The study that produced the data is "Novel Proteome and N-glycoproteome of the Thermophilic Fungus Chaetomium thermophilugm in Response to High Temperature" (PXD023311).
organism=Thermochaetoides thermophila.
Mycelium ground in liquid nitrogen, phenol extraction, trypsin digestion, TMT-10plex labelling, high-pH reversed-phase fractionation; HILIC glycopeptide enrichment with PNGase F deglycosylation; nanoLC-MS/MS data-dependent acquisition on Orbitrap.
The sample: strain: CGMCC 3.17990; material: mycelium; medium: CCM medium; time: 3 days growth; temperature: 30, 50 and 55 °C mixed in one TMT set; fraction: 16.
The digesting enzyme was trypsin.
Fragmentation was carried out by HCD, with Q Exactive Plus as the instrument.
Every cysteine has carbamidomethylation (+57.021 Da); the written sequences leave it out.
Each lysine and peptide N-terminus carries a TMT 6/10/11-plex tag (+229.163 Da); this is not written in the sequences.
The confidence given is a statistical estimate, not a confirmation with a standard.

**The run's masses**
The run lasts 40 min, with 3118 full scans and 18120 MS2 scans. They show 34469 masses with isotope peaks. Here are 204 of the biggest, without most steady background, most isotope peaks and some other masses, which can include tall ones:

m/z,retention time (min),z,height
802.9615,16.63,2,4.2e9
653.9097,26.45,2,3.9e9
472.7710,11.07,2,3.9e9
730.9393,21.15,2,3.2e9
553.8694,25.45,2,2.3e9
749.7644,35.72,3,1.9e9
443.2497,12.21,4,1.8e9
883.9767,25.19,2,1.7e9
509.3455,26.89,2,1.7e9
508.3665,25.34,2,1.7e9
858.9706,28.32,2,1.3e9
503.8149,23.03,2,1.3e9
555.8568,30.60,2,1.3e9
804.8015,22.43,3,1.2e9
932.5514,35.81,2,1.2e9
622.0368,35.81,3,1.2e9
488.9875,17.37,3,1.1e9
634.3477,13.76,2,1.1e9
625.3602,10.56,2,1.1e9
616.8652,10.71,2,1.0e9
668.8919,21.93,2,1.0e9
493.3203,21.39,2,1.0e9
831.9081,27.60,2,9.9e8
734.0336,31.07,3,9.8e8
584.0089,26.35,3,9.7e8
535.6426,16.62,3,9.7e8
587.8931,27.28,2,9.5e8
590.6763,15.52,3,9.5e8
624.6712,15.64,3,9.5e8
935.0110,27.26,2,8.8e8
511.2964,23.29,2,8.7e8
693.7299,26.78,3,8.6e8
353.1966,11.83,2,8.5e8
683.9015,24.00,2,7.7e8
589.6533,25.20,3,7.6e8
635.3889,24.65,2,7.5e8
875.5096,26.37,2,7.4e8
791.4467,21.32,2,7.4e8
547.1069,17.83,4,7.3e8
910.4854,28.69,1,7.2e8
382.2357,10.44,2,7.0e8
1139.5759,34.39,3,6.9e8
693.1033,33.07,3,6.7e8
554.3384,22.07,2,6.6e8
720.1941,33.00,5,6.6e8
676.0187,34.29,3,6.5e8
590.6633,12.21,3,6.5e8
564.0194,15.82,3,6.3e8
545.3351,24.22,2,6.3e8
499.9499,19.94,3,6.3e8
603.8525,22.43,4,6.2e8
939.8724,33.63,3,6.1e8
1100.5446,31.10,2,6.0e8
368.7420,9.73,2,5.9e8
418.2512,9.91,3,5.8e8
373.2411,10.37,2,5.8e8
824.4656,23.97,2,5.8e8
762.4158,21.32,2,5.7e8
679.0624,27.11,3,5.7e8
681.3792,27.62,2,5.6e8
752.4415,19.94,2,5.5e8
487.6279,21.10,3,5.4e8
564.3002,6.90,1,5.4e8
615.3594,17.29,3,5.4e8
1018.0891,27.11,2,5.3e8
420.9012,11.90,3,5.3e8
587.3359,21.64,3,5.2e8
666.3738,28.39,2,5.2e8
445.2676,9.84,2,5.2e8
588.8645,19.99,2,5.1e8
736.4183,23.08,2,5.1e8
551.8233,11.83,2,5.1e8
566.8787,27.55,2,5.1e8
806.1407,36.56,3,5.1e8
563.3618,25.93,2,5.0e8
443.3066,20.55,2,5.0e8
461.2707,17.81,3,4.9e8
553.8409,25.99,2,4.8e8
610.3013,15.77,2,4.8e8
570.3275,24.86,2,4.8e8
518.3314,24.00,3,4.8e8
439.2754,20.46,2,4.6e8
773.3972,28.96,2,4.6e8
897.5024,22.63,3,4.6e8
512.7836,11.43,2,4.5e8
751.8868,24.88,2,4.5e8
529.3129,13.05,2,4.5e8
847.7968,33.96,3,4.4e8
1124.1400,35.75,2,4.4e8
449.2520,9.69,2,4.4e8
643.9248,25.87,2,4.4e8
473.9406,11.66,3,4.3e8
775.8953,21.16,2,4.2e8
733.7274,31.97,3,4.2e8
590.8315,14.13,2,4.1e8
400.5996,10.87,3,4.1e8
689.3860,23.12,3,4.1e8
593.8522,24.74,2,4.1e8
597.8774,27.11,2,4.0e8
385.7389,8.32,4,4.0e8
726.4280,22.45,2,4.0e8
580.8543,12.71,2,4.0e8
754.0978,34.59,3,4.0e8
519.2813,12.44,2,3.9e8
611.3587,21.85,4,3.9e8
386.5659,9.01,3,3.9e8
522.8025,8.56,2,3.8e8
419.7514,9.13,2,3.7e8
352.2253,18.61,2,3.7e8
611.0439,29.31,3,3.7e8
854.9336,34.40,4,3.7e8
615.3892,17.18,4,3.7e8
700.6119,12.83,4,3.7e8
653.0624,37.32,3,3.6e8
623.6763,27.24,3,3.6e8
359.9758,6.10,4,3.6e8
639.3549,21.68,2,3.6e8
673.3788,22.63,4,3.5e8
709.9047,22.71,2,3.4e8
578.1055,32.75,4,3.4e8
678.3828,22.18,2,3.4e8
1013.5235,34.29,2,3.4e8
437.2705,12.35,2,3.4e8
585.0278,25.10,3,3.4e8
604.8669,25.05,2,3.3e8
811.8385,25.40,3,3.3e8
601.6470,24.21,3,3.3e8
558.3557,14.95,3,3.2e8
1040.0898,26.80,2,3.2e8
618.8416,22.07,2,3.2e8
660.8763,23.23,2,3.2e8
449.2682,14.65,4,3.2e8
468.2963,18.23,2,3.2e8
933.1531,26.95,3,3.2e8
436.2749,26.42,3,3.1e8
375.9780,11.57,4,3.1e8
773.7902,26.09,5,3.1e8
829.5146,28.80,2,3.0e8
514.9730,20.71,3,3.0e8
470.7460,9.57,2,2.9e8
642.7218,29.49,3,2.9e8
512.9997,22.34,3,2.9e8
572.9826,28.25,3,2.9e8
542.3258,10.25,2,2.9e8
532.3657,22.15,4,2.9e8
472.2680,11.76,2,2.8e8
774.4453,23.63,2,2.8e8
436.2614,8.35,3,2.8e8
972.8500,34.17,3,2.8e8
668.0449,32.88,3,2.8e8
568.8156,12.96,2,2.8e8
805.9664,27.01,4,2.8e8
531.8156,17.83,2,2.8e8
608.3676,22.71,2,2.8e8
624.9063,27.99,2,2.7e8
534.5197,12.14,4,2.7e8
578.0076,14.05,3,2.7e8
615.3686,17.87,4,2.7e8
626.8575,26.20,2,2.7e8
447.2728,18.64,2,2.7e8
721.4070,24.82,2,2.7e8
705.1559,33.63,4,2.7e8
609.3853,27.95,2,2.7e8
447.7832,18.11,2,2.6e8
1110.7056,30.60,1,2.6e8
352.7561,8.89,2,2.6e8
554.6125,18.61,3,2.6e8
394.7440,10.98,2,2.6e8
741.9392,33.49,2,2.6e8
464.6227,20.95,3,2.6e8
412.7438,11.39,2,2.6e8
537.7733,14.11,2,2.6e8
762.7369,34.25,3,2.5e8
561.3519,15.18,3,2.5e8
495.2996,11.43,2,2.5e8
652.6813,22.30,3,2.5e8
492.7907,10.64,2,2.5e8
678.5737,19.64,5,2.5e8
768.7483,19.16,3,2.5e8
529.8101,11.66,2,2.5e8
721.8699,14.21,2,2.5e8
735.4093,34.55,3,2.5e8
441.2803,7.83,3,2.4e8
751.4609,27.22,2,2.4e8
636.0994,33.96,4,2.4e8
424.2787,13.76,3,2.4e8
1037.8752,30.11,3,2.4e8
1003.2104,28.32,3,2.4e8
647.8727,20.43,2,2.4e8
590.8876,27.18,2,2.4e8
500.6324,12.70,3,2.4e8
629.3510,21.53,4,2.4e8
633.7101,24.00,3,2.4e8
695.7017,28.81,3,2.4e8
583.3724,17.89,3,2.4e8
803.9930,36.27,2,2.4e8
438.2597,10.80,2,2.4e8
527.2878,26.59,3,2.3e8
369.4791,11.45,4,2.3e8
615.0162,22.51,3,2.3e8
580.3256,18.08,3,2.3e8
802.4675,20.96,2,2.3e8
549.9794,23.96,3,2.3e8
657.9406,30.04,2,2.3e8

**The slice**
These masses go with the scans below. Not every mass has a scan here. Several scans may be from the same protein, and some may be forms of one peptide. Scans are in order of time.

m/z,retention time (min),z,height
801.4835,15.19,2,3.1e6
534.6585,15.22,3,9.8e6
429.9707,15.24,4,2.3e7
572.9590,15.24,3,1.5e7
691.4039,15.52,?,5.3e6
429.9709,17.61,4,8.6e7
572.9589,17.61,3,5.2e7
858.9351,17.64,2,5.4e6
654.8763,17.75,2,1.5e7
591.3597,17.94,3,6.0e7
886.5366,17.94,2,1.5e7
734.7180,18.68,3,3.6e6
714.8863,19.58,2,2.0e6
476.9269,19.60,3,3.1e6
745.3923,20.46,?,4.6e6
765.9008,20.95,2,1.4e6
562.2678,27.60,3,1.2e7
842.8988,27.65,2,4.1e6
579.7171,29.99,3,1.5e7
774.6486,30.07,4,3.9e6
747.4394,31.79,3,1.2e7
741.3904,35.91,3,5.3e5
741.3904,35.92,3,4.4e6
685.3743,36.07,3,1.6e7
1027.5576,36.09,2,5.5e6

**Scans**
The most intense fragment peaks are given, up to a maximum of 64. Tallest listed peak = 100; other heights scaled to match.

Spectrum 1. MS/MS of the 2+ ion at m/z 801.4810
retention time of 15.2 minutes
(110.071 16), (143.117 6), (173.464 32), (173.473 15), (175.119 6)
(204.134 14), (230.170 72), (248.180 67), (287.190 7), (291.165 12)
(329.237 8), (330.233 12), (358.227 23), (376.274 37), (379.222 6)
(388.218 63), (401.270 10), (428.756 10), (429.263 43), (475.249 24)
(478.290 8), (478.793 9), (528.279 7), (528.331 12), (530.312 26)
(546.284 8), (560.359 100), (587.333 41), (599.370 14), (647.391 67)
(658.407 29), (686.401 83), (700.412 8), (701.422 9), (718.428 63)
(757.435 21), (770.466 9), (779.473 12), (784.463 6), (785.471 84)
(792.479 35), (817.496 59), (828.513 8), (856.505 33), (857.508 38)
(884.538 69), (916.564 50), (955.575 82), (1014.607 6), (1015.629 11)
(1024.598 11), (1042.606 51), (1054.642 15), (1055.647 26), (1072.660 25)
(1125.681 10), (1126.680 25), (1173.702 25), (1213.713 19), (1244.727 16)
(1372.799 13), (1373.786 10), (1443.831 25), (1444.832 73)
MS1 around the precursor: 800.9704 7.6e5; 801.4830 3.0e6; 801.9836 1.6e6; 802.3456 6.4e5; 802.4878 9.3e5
Peak identities: 230.170 [intact tag]; 287.190 [b1]; 330.233 [a2]; 358.227 [b2]; 376.274 [y1]; 401.270 [a3]; 429.263 [b3]; 530.312 [b4]; 560.359 [y3]; 587.333 [b5]; 647.391 [y4]; 658.407 [a6]; 686.401 [b6]; 700.412 [y5-H2O]; 718.428 [y5]; 785.471 [b7]; 792.479 [parent-H2O++]; 817.496 [y6]; 884.538 [b8]; 916.564 [y7]; 955.575 [b9]; 1014.607 [a10]; 1015.629 [y8]; 1024.598 [b10-H2O]; 1042.606 [b10]; 1054.642 [y9-H2O]; 1072.660 [y9]; 1173.702 [y10]; 1244.727 [y11]
Sequence: GAATGVVVASPSK
Match confidence: 99%
Not ruled out: none
Source protein: Glucoamylase (CTHT_0002240, G0RZA2, Chaetomium thermophilum)

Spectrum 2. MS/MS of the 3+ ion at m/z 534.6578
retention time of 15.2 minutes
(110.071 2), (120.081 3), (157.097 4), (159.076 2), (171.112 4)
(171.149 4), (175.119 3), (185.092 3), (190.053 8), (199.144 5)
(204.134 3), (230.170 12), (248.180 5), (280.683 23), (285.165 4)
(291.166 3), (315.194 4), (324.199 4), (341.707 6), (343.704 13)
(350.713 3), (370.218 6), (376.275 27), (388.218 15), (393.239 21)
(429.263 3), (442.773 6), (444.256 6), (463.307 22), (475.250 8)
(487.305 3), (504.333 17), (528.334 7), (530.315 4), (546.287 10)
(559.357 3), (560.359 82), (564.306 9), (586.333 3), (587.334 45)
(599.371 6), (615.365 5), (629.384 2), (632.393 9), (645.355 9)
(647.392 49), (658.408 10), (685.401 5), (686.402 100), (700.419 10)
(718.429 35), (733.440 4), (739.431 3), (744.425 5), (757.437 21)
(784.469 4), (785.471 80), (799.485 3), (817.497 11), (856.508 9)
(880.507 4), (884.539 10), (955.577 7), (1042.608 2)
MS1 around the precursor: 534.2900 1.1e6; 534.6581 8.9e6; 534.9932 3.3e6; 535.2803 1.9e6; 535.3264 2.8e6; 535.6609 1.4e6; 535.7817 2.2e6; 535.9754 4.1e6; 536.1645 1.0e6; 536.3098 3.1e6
The same neutral mass as scan 1, at another charge and at about the same time. Shared peaks include scan 1's b8, b9, b10, y1, y3, y4, y5 and y6.
Peak identities: 157.097 [int GV]; 159.076 [int TG]; 171.112 [int VA]; 171.149 [int VV-CO]; 185.092 [int SP]; 199.144 [int VV]; 230.170 [intact tag]; 280.683 [y3++]; 315.194 [y4-H2O++]; 324.199 [y4++]; 350.713 [y5-H2O++]; 376.275 [y1]; 429.263 [b3]; 463.307 [y2]; 530.315 [b4]; 560.359 [y3]; 587.334 [b5]; 629.384 [y4-H2O]; 647.392 [y4]; 658.408 [a6]; 686.402 [b6]; 700.419 [y5-H2O]; 718.429 [y5]; 785.471 [b7]; 799.485 [y6-H2O]; 817.497 [y6]; 884.539 [b8]; 955.577 [b9]; 1042.608 [b10]
Sequence: GAATGVVVASPSK
Match confidence: 99%
Not ruled out: none
Source protein: Glucoamylase (CTHT_0002240, G0RZA2, Chaetomium thermophilum)

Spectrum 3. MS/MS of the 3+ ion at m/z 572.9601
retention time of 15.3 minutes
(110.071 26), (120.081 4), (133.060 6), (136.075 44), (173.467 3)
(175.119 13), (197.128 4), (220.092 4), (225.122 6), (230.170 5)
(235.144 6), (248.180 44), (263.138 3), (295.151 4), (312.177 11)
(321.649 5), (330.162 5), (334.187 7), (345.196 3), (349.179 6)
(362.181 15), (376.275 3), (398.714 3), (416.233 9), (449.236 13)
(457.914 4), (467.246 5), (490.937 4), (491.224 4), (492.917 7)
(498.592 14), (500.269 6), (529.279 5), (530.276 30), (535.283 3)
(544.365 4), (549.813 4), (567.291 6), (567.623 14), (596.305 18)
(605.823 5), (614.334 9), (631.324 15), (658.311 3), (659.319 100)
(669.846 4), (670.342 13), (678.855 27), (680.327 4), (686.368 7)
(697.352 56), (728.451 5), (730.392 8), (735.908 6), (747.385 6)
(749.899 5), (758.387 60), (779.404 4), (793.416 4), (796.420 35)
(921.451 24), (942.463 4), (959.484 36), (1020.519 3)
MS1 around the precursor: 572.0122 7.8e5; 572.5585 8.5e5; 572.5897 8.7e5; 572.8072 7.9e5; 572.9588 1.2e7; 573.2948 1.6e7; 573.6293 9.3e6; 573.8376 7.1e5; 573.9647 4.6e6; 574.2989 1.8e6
Peak identities: 110.071 [imm(H)]; 120.081 [imm(F)]; 136.075 [imm(Y)]; 175.119 [y1]; 225.122 [y3++]; 230.170 [intact tag]; 235.144 [int VY-CO]; 263.138 [int VY]; 295.151 [y2-NH3]; 312.177 [y2]; 345.196 [b1]; 349.179 [y5++]; 398.714 [y6++]; 416.233 [b2]; 449.236 [y3]; 530.276 [b3]; 596.305 [y4]; 631.324 [a4]; 659.319 [b4]; 680.327 [y5-NH3]; 697.352 [y5]; 730.392 [a5]; 758.387 [b5]; 796.420 [y6]; 921.451 [b6]; 942.463 [y7-NH3]; 959.484 [y7]; 1020.519 [b7]
Sequence: N[Deamidated]ANEVYVTFHHR
Match confidence: 98%
Not ruled out: none
Source protein: Glucoamylase (CTHT_0002240, G0RZA2, Chaetomium thermophilum)

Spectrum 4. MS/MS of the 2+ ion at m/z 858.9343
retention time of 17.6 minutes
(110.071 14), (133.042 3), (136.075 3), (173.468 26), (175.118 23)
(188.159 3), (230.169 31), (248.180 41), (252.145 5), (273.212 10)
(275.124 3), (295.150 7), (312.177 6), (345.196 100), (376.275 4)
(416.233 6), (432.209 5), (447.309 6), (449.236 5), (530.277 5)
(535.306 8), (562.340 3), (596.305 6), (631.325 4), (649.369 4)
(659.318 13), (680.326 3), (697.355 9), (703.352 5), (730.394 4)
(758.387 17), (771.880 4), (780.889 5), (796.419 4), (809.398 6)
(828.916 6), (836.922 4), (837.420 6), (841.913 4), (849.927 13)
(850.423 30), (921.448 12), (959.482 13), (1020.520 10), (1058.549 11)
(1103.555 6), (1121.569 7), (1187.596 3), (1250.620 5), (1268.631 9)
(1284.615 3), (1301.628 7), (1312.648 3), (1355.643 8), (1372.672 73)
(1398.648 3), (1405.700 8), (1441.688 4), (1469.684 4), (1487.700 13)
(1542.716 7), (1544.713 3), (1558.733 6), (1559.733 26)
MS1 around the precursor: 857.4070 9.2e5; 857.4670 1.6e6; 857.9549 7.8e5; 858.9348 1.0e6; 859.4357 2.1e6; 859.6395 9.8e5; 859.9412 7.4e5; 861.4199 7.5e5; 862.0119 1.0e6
Same neutral mass as scan 3, at another charge, but 2 min later. Recurring here: that scan's b7, y1, y2, y3, y4, y5, y6 and y7.
Peak identities: 110.071 [imm(H)]; 136.075 [imm(Y)]; 175.118 [y1]; 230.169 [intact tag]; 275.124 [int HH]; 295.150 [y2-NH3]; 312.177 [y2]; 345.196 [b1]; 416.233 [b2]; 432.209 [y3-NH3]; 449.236 [y3]; 530.277 [b3]; 596.305 [y4]; 631.325 [a4]; 659.318 [b4]; 680.326 [y5-NH3]; 697.355 [y5]; 703.352 [b10++]; 730.394 [a5]; 758.387 [b5]; 771.880 [b11++]; 796.419 [y6]; 849.927 [parent-H2O++]; 850.423 [parent-NH3++]; 921.448 [b6]; 959.482 [y7]; 1020.520 [b7]; 1058.549 [y8]; 1103.555 [b8-H2O]; 1121.569 [b8]; 1187.596 [y9]; 1250.620 [b9-H2O]; 1268.631 [b9]; 1284.615 [y10-NH3]; 1301.628 [y10]; 1355.643 [y11-NH3]; 1372.672 [y11]; 1405.700 [b10]
Sequence: N[Deamidated]ANEVYVTFHHR
Match confidence: 99%
Not ruled out: none
Source protein: Glucoamylase (CTHT_0002240, G0RZA2, Chaetomium thermophilum)

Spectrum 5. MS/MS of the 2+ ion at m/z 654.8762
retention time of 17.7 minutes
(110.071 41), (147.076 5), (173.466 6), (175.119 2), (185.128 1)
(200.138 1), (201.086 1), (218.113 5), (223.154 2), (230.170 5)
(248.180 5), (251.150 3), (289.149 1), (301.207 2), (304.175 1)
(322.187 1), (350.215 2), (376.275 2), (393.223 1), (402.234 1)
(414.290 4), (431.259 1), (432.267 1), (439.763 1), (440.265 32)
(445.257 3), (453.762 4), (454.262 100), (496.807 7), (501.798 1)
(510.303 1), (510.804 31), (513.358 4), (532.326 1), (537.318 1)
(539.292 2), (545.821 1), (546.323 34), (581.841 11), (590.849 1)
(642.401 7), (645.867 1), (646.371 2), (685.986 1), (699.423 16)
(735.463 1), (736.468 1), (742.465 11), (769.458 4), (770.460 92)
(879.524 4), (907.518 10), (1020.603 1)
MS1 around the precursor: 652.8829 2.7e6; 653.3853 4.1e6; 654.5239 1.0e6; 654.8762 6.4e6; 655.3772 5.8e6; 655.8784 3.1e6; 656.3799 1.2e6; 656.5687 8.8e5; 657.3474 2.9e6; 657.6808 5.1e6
Peak identities: 110.071 [imm(H)]; 147.076 [y1]; 185.128 [int LA]; 201.086 [y2-NH3]; 218.113 [y2]; 223.154 [int HL-CO]; 230.170 [intact tag]; 251.150 [int HL]; 289.149 [y3]; 301.207 [b1]; 322.187 [int AHL]; 393.223 [int AHLA]; 402.234 [y4]; 414.290 [b2]; 445.257 [b7-H2O++]; 454.262 [b7++]; 501.798 [b8-H2O++]; 510.804 [b8++]; 513.358 [b3]; 537.318 [b9-H2O++]; 539.292 [y5]; 546.323 [b9++]; 581.841 [b10++]; 642.401 [b4]; 645.867 [parent-H2O++]; 646.371 [parent-H2O++ isotope]; 699.423 [b5]; 742.465 [a6]; 770.460 [b6]; 879.524 [a7]; 907.518 [b7]; 1020.603 [b8]
Sequence: ALVEGAHLAAQ
Match confidence: 99%
Not ruled out: none
Source protein: Glucoamylase (CTHT_0002240, G0RZA2, Chaetomium thermophilum)

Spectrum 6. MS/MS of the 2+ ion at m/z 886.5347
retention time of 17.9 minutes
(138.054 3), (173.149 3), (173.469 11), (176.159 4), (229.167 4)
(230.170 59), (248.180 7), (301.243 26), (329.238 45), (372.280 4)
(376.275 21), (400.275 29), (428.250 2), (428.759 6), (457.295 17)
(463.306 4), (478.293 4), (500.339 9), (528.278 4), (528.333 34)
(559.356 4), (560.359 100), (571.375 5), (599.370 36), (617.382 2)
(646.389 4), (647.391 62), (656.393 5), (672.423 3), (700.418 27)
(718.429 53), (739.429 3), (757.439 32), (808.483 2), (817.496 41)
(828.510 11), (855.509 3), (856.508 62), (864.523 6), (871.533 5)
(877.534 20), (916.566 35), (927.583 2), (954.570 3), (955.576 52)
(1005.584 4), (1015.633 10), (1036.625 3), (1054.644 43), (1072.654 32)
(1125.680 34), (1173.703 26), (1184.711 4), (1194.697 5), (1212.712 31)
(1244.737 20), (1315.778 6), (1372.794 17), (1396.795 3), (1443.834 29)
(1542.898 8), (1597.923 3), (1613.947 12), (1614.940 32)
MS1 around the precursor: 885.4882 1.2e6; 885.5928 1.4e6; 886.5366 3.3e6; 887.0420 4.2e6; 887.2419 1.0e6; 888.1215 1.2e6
Compared with scan 2, the neutral mass is about 170.10 Da heavier. Recurring here: that scan's y1, y2, y3, y4, y5 and y6. Moved by the same mass: that scan's b3 to 599.370 (b5 here), b4 to 700.418 (b6 here), b5 to 757.439 (b7 here), b6 to 856.508 (b8 here), b7 to 955.576 (b9 here).
Peak identities: 230.170 [intact tag]; 301.243 [a1]; 329.238 [b1]; 372.280 [a2]; 376.275 [y1]; 400.275 [b2]; 457.295 [b3]; 463.306 [y2]; 500.339 [a4]; 528.333 [b4]; 560.359 [y3]; 571.375 [a5]; 599.370 [b5]; 647.391 [y4]; 672.423 [a6]; 700.418 [b6]; 718.429 [y5]; 739.429 [b7-H2O]; 757.439 [b7]; 817.496 [y6]; 828.510 [a8]; 856.508 [b8]; 877.534 [parent-H2O++]; 916.566 [y7]; 927.583 [a9]; 955.576 [b9]; 1015.633 [y8]; 1036.625 [b10-H2O]; 1054.644 [b10]; 1072.654 [y9]; 1125.680 [b11]; 1173.703 [y10]; 1184.711 [a12]; 1194.697 [b12-H2O]; 1212.712 [b12]; 1244.737 [y11]; 1315.778 [y12]; 1372.794 [y13]; 1396.795 [b14]; 1443.834 [y14]
Sequence: VAGAATGVVVASPSK
Match confidence: 99%
Not ruled out: none
Source protein: Glucoamylase (CTHT_0002240, G0RZA2, Chaetomium thermophilum)

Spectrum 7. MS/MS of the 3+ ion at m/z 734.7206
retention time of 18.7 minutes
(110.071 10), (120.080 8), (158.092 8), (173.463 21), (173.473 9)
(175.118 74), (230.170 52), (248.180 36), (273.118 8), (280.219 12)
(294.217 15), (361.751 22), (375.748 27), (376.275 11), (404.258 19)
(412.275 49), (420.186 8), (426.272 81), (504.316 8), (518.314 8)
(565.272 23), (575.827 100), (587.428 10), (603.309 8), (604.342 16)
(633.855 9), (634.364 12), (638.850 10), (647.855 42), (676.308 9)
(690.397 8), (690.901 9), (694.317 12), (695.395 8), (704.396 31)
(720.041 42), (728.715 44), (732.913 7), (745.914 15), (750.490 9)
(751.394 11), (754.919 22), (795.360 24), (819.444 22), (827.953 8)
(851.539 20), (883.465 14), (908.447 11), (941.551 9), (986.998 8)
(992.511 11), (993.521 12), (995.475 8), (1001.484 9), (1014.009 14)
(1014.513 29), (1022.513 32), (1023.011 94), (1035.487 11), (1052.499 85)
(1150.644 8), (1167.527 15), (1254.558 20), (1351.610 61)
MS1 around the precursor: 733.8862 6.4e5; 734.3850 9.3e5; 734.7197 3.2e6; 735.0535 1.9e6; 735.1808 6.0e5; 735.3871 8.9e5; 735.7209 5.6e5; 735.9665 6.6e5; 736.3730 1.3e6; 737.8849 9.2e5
Peak identities: 120.080 [imm(F)]; 158.092 [y1-NH3]; 175.118 [y1]; 230.170 [intact tag]; 273.118 [y2-NH3]; 294.217 [b1++]; 375.748 [b2++]; 420.186 [y3-NH3]; 426.272 [b3++]; 518.314 [b5++]; 565.272 [y4]; 575.827 [b6++]; 587.428 [b1]; 604.342 [b7++]; 638.850 [b8-H2O++]; 647.855 [b8++]; 676.308 [y12++]; 694.317 [y5]; 695.395 [b9-H2O++]; 704.396 [b9++]; 728.715 [parent-H2O+++]; 745.914 [b10-H2O++]; 750.490 [b2]; 754.919 [b10++]; 795.360 [y6]; 819.444 [b11++]; 851.539 [b3]; 883.465 [b12++]; 908.447 [y7]; 995.475 [y8]; 1014.513 [b14++]; 1052.499 [y9]; 1150.644 [b6]; 1167.527 [y10]; 1254.558 [y11]; 1351.610 [y12]
Sequence: KYTPSDGSLTEQFDR
Match confidence: 99%
Not ruled out: none
Source protein: Glucoamylase (CTHT_0002240, G0RZA2, Chaetomium thermophilum)

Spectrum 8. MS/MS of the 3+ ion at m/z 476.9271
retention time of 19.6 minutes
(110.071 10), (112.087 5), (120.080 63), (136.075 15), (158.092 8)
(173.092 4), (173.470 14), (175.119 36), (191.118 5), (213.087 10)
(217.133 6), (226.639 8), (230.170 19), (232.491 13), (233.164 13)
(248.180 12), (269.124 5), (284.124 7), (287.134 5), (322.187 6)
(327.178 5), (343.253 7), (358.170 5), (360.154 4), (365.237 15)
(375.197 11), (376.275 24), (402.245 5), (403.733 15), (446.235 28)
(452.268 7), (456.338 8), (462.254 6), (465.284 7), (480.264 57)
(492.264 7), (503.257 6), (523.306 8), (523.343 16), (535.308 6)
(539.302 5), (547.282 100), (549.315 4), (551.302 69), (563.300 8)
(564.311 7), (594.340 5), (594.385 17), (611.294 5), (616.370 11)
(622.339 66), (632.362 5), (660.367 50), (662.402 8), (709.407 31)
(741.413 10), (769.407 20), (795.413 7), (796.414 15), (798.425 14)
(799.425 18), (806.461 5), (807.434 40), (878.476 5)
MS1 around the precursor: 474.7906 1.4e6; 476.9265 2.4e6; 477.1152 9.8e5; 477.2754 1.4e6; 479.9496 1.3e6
Peak identities: 112.087 [imm(R-NH3)]; 120.080 [imm(F)]; 136.075 [imm(Y)]; 158.092 [y1-NH3]; 173.092 [int TA]; 175.119 [y1]; 230.170 [intact tag]; 287.134 [y2-NH3]; 358.170 [y3-NH3]; 375.197 [y3]; 446.235 [y4]; 452.268 [a2]; 462.254 [b2-H2O]; 480.264 [b2]; 523.306 [a3]; 547.282 [y5]; 551.302 [b3]; 594.340 [a4]; 622.339 [b4]; 660.367 [y6]; 741.413 [a5]; 769.407 [b5]; 807.434 [y7]; 878.476 [y8]
Sequence: SYAAFITAAER
Match confidence: 99%
Not ruled out: none
Source protein: Glucoamylase (CTHT_0002240, G0RZA2, Chaetomium thermophilum)

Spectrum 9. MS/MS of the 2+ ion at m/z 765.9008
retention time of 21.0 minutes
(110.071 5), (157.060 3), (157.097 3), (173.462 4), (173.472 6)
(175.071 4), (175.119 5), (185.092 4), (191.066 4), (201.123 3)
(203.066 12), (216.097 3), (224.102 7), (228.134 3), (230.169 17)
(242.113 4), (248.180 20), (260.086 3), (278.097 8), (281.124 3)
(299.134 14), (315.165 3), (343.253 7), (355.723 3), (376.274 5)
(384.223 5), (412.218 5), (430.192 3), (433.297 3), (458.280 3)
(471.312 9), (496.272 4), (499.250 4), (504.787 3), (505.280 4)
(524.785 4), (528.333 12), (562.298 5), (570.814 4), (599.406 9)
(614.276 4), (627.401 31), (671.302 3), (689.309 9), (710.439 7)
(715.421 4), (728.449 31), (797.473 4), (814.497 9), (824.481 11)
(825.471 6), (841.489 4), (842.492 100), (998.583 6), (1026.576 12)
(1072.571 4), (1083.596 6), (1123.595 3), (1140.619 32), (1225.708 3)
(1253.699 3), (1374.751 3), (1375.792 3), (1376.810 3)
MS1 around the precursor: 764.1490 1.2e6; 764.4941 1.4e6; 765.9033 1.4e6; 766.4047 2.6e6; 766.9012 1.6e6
Peak identities: 157.097 [int GV]; 175.071 [int SD-CO]; 185.092 [int PS]; 191.066 [y2]; 201.123 [int VT]; 203.066 [int SD]; 216.097 [int TN]; 224.102 [int PSG-H2O]; 228.134 [int GGL]; 230.169 [intact tag]; 242.113 [int PSG]; 260.086 [y3-H2O]; 278.097 [y3]; 281.124 [int NPS-H2O]; 299.134 [int NPS]; 315.165 [int VTN]; 343.253 [b1]; 412.218 [int VTNP]; 430.192 [y5-H2O]; 471.312 [b2]; 499.250 [int PSGGLS]; 528.333 [b3]; 599.406 [a4]; 627.401 [b4]; 671.302 [y8-H2O]; 689.309 [y8]; 710.439 [b5-H2O]; 728.449 [b5]; 814.497 [a6]; 824.481 [b6-H2O]; 825.471 [b6-NH3]; 842.492 [b6]; 998.583 [a8]; 1026.576 [b8]; 1083.596 [b9]; 1123.595 [b10-NH3]; 1140.619 [b10]; 1225.708 [a11]; 1253.699 [b11]
Sequence: LQGVTNPSGGLSDG
Match confidence: 99%
Not ruled out: none
Source protein: Glucoamylase (CTHT_0002240, G0RZA2, Chaetomium thermophilum)

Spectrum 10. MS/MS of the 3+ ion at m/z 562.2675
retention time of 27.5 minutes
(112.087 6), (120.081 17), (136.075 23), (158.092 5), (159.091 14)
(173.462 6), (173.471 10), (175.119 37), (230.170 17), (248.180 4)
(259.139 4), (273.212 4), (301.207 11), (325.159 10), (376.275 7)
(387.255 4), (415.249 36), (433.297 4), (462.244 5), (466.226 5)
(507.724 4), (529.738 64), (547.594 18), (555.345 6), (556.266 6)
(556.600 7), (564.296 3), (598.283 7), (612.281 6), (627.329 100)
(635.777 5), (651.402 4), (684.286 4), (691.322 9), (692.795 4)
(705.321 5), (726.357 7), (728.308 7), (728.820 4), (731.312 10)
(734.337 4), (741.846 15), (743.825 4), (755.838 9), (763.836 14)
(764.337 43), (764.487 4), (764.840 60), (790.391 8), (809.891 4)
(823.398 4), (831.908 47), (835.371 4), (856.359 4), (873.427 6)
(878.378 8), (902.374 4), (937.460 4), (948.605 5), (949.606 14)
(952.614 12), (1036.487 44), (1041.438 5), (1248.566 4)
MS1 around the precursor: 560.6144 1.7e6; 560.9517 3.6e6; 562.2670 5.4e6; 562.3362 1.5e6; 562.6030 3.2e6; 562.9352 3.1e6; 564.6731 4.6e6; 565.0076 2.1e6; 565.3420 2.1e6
Peak identities: 112.087 [imm(R-NH3)]; 120.081 [imm(F)]; 136.075 [imm(Y)]; 158.092 [y1-NH3]; 159.091 [imm(W)]; 175.119 [y1]; 230.170 [intact tag]; 259.139 [y2-NH3]; 273.212 [a1]; 301.207 [b1]; 387.255 [a2]; 415.249 [b2]; 462.244 [y3]; 556.266 [parent-H2O+++]; 556.600 [parent-H2O+++ isotope]; 635.777 [y9++]; 684.286 [y10-NH3++]; 692.795 [y10++]; 726.357 [y5]; 873.427 [y6]; 1036.487 [y7]
Sequence: ANPDYFYTWTR plus a sodium ion in place of a proton (+21.982 Da), site not determined
Match confidence: 90%
Not ruled out: none
Source protein: Glucoamylase (CTHT_0002240, G0RZA2, Chaetomium thermophilum)

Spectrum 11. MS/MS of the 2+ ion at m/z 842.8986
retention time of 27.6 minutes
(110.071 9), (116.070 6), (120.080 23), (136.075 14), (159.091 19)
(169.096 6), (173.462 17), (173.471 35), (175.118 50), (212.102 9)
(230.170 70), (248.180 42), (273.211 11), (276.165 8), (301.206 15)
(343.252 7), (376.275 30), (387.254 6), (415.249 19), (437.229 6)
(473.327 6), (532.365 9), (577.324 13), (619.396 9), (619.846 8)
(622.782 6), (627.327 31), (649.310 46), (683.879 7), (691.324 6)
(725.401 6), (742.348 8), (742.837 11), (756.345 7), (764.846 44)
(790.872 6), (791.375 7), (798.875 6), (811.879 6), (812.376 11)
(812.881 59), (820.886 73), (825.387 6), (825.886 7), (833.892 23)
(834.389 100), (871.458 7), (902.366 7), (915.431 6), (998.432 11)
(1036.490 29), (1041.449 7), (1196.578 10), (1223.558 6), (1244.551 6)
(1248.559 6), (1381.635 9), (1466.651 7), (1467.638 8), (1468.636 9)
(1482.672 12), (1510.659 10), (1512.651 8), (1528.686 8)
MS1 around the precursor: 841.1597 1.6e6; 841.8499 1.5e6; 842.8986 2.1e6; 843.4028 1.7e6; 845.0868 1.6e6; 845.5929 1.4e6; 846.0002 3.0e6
The same neutral mass as scan 10, in a different charge state and at about the same time. Recurring here: that scan's b1, b2, y1 and y7.
Peak identities: 120.080 [imm(F)]; 136.075 [imm(Y)]; 159.091 [imm(W)]; 175.118 [y1]; 230.170 [intact tag]; 273.211 [a1]; 276.165 [y2]; 301.206 [b1]; 387.254 [a2]; 415.249 [b2]; 649.310 [b4]; 812.376 [b5]; 833.892 [parent-H2O++]; 834.389 [parent-NH3++]; 1036.490 [y7]; 1223.558 [b8]; 1510.659 [b10]
Sequence: ANPDYFYTWTR and a sodium ion in place of a proton (+21.982 Da), position not fixed by the fragments
Match confidence: 90%
Not ruled out: none
Source protein: Glucoamylase (CTHT_0002240, G0RZA2, Chaetomium thermophilum)

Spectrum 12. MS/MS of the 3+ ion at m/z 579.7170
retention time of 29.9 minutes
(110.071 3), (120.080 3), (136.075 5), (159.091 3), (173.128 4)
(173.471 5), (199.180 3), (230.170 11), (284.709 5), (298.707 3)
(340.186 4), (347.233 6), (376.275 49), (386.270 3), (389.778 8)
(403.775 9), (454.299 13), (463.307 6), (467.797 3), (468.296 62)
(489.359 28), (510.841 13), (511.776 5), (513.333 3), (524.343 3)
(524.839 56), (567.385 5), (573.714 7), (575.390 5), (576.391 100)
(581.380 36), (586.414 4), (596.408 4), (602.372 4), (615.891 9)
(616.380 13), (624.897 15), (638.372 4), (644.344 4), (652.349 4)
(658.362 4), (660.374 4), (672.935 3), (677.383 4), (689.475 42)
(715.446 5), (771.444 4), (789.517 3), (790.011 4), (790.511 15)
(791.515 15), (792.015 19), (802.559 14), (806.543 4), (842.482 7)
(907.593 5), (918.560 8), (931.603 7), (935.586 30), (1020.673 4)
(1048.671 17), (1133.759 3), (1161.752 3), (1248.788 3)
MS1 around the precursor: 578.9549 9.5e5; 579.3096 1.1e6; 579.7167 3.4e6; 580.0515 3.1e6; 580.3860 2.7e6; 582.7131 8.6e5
Peak identities: 230.170 [intact tag]; 298.707 [b3++]; 340.186 [int PLE]; 347.233 [b4++]; 376.275 [y1]; 386.270 [b1]; 403.775 [b5++]; 468.296 [b6++]; 489.359 [y2]; 524.839 [b7++]; 573.714 [parent-H2O+++]; 576.391 [y3]; 581.380 [b8++]; 596.408 [b3]; 615.891 [b9-H2O++]; 616.380 [b9-NH3++]; 624.897 [b9++]; 689.475 [y4]; 789.517 [b5-NH3]; 802.559 [y5]; 806.543 [b5]; 907.593 [a6]; 918.560 [b6-NH3]; 931.603 [y6]; 935.586 [b6]; 1020.673 [a7]; 1048.671 [b7]; 1133.759 [a8]; 1161.752 [b8]; 1248.788 [b9]
Sequence: RPIPLELLSIK
Match confidence: 99%
Not ruled out: none
Source protein: RHO1 GDP-GTP exchange protein 1-like protein (CTHT_0008080, G0RZY6, Chaetomium thermophilum)

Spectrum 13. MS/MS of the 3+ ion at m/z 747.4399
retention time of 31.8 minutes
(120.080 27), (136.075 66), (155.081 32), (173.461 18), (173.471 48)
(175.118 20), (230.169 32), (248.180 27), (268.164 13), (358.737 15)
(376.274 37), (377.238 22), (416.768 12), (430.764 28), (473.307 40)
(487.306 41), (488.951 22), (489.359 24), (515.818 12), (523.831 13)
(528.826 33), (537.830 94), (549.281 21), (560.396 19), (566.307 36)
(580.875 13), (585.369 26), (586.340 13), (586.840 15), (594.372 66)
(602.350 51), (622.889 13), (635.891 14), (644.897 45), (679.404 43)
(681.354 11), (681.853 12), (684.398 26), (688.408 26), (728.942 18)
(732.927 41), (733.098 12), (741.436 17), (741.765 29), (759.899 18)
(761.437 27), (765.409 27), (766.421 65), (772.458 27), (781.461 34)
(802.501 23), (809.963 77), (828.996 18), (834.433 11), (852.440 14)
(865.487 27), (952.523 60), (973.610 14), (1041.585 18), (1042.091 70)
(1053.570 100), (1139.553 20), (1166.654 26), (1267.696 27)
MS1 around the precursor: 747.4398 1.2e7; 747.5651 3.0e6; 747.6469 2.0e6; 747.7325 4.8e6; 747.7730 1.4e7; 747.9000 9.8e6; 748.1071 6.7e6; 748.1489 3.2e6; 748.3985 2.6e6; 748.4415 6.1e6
Peak identities: 120.080 [imm(F)]; 175.118 [y1]; 230.169 [intact tag]; 358.737 [b2++]; 430.764 [b4++]; 487.306 [b5++]; 528.826 [b6-H2O++]; 537.830 [b6++]; 549.281 [y4-NH3]; 566.307 [y4]; 585.369 [b7-H2O++]; 594.372 [b7++]; 635.891 [b8-H2O++]; 644.897 [b8++]; 688.408 [b9++]; 728.942 [b10-H2O++]; 741.436 [parent-H2O+++]; 741.765 [parent-NH3+++]; 766.421 [y6]; 772.458 [b11-H2O++]; 781.461 [b11++]; 828.996 [b12-H2O++]; 865.487 [y7]; 952.523 [y8]; 973.610 [b5]; 1053.570 [y9]; 1166.654 [y10]; 1267.696 [y11]
Sequence: KQ[Deamidated]GSITITSVSLPFFR
Match confidence: 99%
Not ruled out: none
Source protein: Glucoamylase (CTHT_0002240, G0RZA2, Chaetomium thermophilum)

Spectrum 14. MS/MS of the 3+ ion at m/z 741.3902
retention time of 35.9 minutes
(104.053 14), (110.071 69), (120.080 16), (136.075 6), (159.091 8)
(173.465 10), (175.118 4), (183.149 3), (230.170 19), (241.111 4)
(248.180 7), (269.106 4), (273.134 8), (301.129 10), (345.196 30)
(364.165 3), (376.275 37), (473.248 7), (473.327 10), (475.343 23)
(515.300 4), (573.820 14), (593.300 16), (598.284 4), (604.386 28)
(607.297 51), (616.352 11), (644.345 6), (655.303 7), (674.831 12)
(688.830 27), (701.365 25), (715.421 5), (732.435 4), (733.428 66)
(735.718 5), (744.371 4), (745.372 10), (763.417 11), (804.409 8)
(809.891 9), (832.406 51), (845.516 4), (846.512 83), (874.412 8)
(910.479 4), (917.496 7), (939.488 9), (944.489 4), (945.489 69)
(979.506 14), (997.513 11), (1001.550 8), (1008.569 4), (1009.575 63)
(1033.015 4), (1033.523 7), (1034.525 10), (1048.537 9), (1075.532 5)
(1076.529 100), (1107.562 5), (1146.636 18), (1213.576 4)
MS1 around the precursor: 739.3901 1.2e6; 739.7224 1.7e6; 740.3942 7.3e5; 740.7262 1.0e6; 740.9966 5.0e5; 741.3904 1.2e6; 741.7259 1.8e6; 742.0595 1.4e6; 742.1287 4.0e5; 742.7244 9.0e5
Peak identities: 104.053 [imm(M)]; 110.071 [imm(H)]; 136.075 [imm(Y)]; 230.170 [intact tag]; 241.111 [int MH-CO]; 269.106 [int MH]; 273.134 [int HY-CO]; 301.129 [int HY]; 345.196 [b1]; 376.275 [y1]; 475.343 [y2]; 515.300 [b3]; 573.820 [y7++]; 604.386 [y3]; 607.297 [b9++]; 616.352 [a4]; 644.345 [b4]; 688.830 [b10++]; 701.365 [b5]; 715.421 [y4-H2O]; 733.428 [y4]; 735.718 [parent-NH3+++]; 745.372 [b11++]; 804.409 [a6]; 809.891 [b12++]; 832.406 [b6]; 846.512 [y5]; 874.412 [b13++]; 917.496 [a7]; 939.488 [y14++]; 945.489 [b7]; 1009.575 [y6]; 1048.537 [a8]; 1076.529 [b8]; 1146.636 [y7]
Sequence: N[Deamidated]GIEGMLMHYIEEVK
Match confidence: 99%
Not ruled out: none
Source protein: Nifu-like protein (CTHT_0002160, G0RZ94, Chaetomium thermophilum)

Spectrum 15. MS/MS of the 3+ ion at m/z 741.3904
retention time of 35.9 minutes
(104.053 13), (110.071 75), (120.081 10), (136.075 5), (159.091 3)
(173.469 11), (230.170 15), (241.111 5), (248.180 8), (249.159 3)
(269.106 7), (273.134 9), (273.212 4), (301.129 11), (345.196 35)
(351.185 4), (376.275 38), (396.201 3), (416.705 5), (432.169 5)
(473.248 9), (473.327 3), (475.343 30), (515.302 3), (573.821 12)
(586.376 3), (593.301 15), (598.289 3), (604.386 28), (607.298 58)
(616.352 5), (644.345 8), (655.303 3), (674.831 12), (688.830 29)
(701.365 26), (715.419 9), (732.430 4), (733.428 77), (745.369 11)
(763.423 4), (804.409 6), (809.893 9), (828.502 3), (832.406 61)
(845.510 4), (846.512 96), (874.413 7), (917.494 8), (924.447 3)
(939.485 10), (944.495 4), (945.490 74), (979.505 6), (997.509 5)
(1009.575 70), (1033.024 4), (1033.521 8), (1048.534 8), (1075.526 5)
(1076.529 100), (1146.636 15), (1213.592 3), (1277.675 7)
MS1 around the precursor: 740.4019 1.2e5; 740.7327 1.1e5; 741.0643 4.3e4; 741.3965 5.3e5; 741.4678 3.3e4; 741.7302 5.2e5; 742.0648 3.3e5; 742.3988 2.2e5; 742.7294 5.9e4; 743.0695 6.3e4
Same precursor as scan 14 and at about the same time. Recurring here: scan 14's y2, y3, y4, y5, y6, y7, y7++ and y14++.
Peak identities: 104.053 [imm(M)]; 110.071 [imm(H)]; 136.075 [imm(Y)]; 230.170 [intact tag]; 241.111 [int MH-CO]; 269.106 [int MH]; 273.134 [int HY-CO]; 301.129 [int HY]; 345.196 [b1]; 376.275 [y1]; 432.169 [int MHY]; 475.343 [y2]; 515.302 [b3]; 573.821 [y7++]; 586.376 [y3-H2O]; 598.289 [b9-H2O++]; 604.386 [y3]; 607.298 [b9++]; 616.352 [a4]; 644.345 [b4]; 688.830 [b10++]; 701.365 [b5]; 715.419 [y4-H2O]; 733.428 [y4]; 745.369 [b11++]; 804.409 [a6]; 809.893 [b12++]; 828.502 [y5-H2O]; 832.406 [b6]; 846.512 [y5]; 874.413 [b13++]; 917.494 [a7]; 939.485 [y14++]; 945.490 [b7]; 1009.575 [y6]; 1048.534 [a8]; 1076.529 [b8]; 1146.636 [y7]; 1213.592 [b9]; 1277.675 [y8]
Sequence: N[Deamidated]GIEGMLMHYIEEVK
Match confidence: 99%
Not ruled out: none
Source protein: Nifu-like protein (CTHT_0002160, G0RZ94, Chaetomium thermophilum)

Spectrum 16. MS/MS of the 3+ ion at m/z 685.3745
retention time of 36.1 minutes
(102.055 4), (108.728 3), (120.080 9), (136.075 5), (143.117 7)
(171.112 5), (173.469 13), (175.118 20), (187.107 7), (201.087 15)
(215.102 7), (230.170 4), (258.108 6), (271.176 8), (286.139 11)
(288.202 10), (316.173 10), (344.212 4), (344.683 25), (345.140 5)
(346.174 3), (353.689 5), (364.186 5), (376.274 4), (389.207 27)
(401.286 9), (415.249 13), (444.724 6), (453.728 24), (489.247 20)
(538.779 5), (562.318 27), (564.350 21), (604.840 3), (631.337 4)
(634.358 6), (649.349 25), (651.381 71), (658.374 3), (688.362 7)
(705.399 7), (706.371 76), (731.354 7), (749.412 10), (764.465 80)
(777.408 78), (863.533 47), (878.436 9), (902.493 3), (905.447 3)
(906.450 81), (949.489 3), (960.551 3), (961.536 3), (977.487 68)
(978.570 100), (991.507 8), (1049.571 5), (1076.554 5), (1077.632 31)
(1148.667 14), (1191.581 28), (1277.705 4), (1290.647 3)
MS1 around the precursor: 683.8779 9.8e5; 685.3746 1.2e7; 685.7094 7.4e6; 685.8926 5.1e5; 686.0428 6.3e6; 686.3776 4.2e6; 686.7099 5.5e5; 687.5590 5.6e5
Peak identities: 102.055 [imm(E)]; 120.080 [imm(F)]; 136.075 [imm(Y)]; 143.117 [int AV-CO]; 171.112 [int AV]; 175.118 [y1]; 187.107 [int VD-CO]; 201.087 [int AE]; 215.102 [int VD]; 230.170 [intact tag]; 258.108 [int GAE]; 271.176 [y2-NH3]; 286.139 [int AVD]; 288.202 [y2]; 344.212 [b1]; 345.140 [int SGAE]; 346.174 [int LSY-H2O]; 364.186 [int LSY]; 401.286 [y3]; 415.249 [b2]; 562.318 [b3]; 564.350 [y4]; 631.337 [b4-H2O]; 634.358 [y5-NH3]; 649.349 [b4]; 651.381 [y5]; 688.362 [b5-H2O]; 706.371 [b5]; 749.412 [a6]; 764.465 [y6]; 777.408 [b6]; 863.533 [y7]; 906.450 [b7]; 949.489 [a8]; 960.551 [y8-H2O]; 961.536 [y8-NH3]; 977.487 [b8]; 1076.554 [b9]; 1077.632 [y9]; 1148.667 [y10]; 1191.581 [b10]; 1277.705 [y11]; 1290.647 [b11]
Sequence: NAFSGAEAVDVLSYIIR
Match confidence: 99%
Not ruled out: none
Source protein: RHO1 GDP-GTP exchange protein 1-like protein (CTHT_0008080, G0RZY6, Chaetomium thermophilum)

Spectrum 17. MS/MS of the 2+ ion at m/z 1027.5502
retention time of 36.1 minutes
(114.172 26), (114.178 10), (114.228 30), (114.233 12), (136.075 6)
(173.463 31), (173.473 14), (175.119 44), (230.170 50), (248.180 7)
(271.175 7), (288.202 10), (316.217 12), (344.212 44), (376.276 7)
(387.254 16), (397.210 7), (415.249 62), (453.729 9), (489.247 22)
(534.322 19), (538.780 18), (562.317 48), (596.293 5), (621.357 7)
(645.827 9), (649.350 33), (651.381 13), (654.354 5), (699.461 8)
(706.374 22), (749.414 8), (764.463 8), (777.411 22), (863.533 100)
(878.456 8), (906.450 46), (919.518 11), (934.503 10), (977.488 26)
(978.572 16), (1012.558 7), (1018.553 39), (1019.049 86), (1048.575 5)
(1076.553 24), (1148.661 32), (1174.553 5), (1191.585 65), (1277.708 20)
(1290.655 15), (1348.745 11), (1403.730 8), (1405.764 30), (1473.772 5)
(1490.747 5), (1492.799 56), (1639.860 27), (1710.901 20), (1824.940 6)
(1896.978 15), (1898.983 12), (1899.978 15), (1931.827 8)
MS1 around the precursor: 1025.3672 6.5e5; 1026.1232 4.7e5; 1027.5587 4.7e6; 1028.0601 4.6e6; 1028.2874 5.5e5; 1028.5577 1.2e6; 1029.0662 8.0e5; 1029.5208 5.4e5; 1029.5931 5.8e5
The same neutral mass as scan 16, at another charge and at about the same time. The peaks in common include that scan's b11, y1, y2, y5, y6, y7, y10 and y11.
Peak identities: 136.075 [imm(Y)]; 175.119 [y1]; 230.170 [intact tag]; 271.175 [y2-NH3]; 288.202 [y2]; 316.217 [a1]; 344.212 [b1]; 387.254 [a2]; 415.249 [b2]; 534.322 [a3]; 562.317 [b3]; 621.357 [a4]; 649.350 [b4]; 651.381 [y5]; 706.374 [b5]; 749.414 [a6]; 764.463 [y6]; 777.411 [b6]; 863.533 [y7]; 878.456 [a7]; 906.450 [b7]; 977.488 [b8]; 1018.553 [parent-H2O++]; 1019.049 [parent-NH3++]; 1076.553 [b9]; 1148.661 [y10]; 1174.553 [b10-NH3]; 1191.585 [b10]; 1277.708 [y11]; 1290.655 [b11]; 1348.745 [y12]; 1403.730 [b12]; 1405.764 [y13]; 1492.799 [y14]; 1639.860 [y15]; 1710.901 [y16]
Sequence: NAFSGAEAVDVLSYIIR
Match confidence: 90%
Not ruled out: none
Source protein: RHO1 GDP-GTP exchange protein 1-like protein (CTHT_0008080, G0RZY6, Chaetomium thermophilum)

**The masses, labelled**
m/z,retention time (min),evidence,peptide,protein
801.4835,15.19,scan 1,GAATGVVVASPSK,Glucoamylase (G0RZA2)
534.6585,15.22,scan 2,GAATGVVVASPSK,Glucoamylase (G0RZA2)
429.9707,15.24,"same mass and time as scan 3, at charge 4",N[Deamidated]ANEVYVTFHHR,Glucoamylase (G0RZA2)
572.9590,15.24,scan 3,N[Deamidated]ANEVYVTFHHR,Glucoamylase (G0RZA2)
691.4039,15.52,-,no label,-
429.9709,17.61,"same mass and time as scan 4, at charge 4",N[Deamidated]ANEVYVTFHHR,Glucoamylase (G0RZA2)
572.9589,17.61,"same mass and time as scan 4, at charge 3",N[Deamidated]ANEVYVTFHHR,Glucoamylase (G0RZA2)
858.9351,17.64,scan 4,N[Deamidated]ANEVYVTFHHR,Glucoamylase (G0RZA2)
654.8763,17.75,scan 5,ALVEGAHLAAQ,Glucoamylase (G0RZA2)
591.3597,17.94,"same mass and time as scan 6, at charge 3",VAGAATGVVVASPSK,Glucoamylase (G0RZA2)
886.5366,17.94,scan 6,VAGAATGVVVASPSK,Glucoamylase (G0RZA2)
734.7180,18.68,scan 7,KYTPSDGSLTEQFDR,Glucoamylase (G0RZA2)
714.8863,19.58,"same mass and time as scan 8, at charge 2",SYAAFITAAER,Glucoamylase (G0RZA2)
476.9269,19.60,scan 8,SYAAFITAAER,Glucoamylase (G0RZA2)
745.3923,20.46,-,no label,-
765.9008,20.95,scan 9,LQGVTNPSGGLSDG,Glucoamylase (G0RZA2)
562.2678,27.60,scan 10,ANPDYFYTWTR with a sodium ion in place of a proton (+21.982 Da); the site is not settled,Glucoamylase (G0RZA2)
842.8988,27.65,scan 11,"ANPDYFYTWTR plus a sodium ion in place of a proton (+21.982 Da), site not determined",Glucoamylase (G0RZA2)
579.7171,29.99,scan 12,RPIPLELLSIK,RHO1 GDP-GTP exchange protein 1-like protein (G0RZY6)
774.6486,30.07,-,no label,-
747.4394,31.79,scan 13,KQ[Deamidated]GSITITSVSLPFFR,Glucoamylase (G0RZA2)
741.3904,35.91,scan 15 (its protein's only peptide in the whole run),N[Deamidated]GIEGMLMHYIEEVK,Nifu-like protein (G0RZ94) (rests on one peptide)
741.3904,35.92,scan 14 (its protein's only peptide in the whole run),N[Deamidated]GIEGMLMHYIEEVK,Nifu-like protein (G0RZ94) (rests on one peptide)
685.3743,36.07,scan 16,NAFSGAEAVDVLSYIIR,RHO1 GDP-GTP exchange protein 1-like protein (G0RZY6)
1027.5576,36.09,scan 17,NAFSGAEAVDVLSYIIR,RHO1 GDP-GTP exchange protein 1-like protein (G0RZY6)

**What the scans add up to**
- Scans 1, 2, 3, 4, 5, 6, 7, 8, 9, 10, 11 and 13: 9 peptides of Glucoamylase (CTHT_0002240, G0RZA2, Chaetomium thermophilum). These scans cover residues 95-120, 155-168, 262-272, 408-423, 461-475, 489-499 and 561-572 of its 667 residues.
- Scans 12, 16 and 17: 2 peptides of RHO1 GDP-GTP exchange protein 1-like protein (CTHT_0008080, G0RZY6, Chaetomium thermophilum). These scans cover residues 416-432 and 844-854 of its 1306 residues.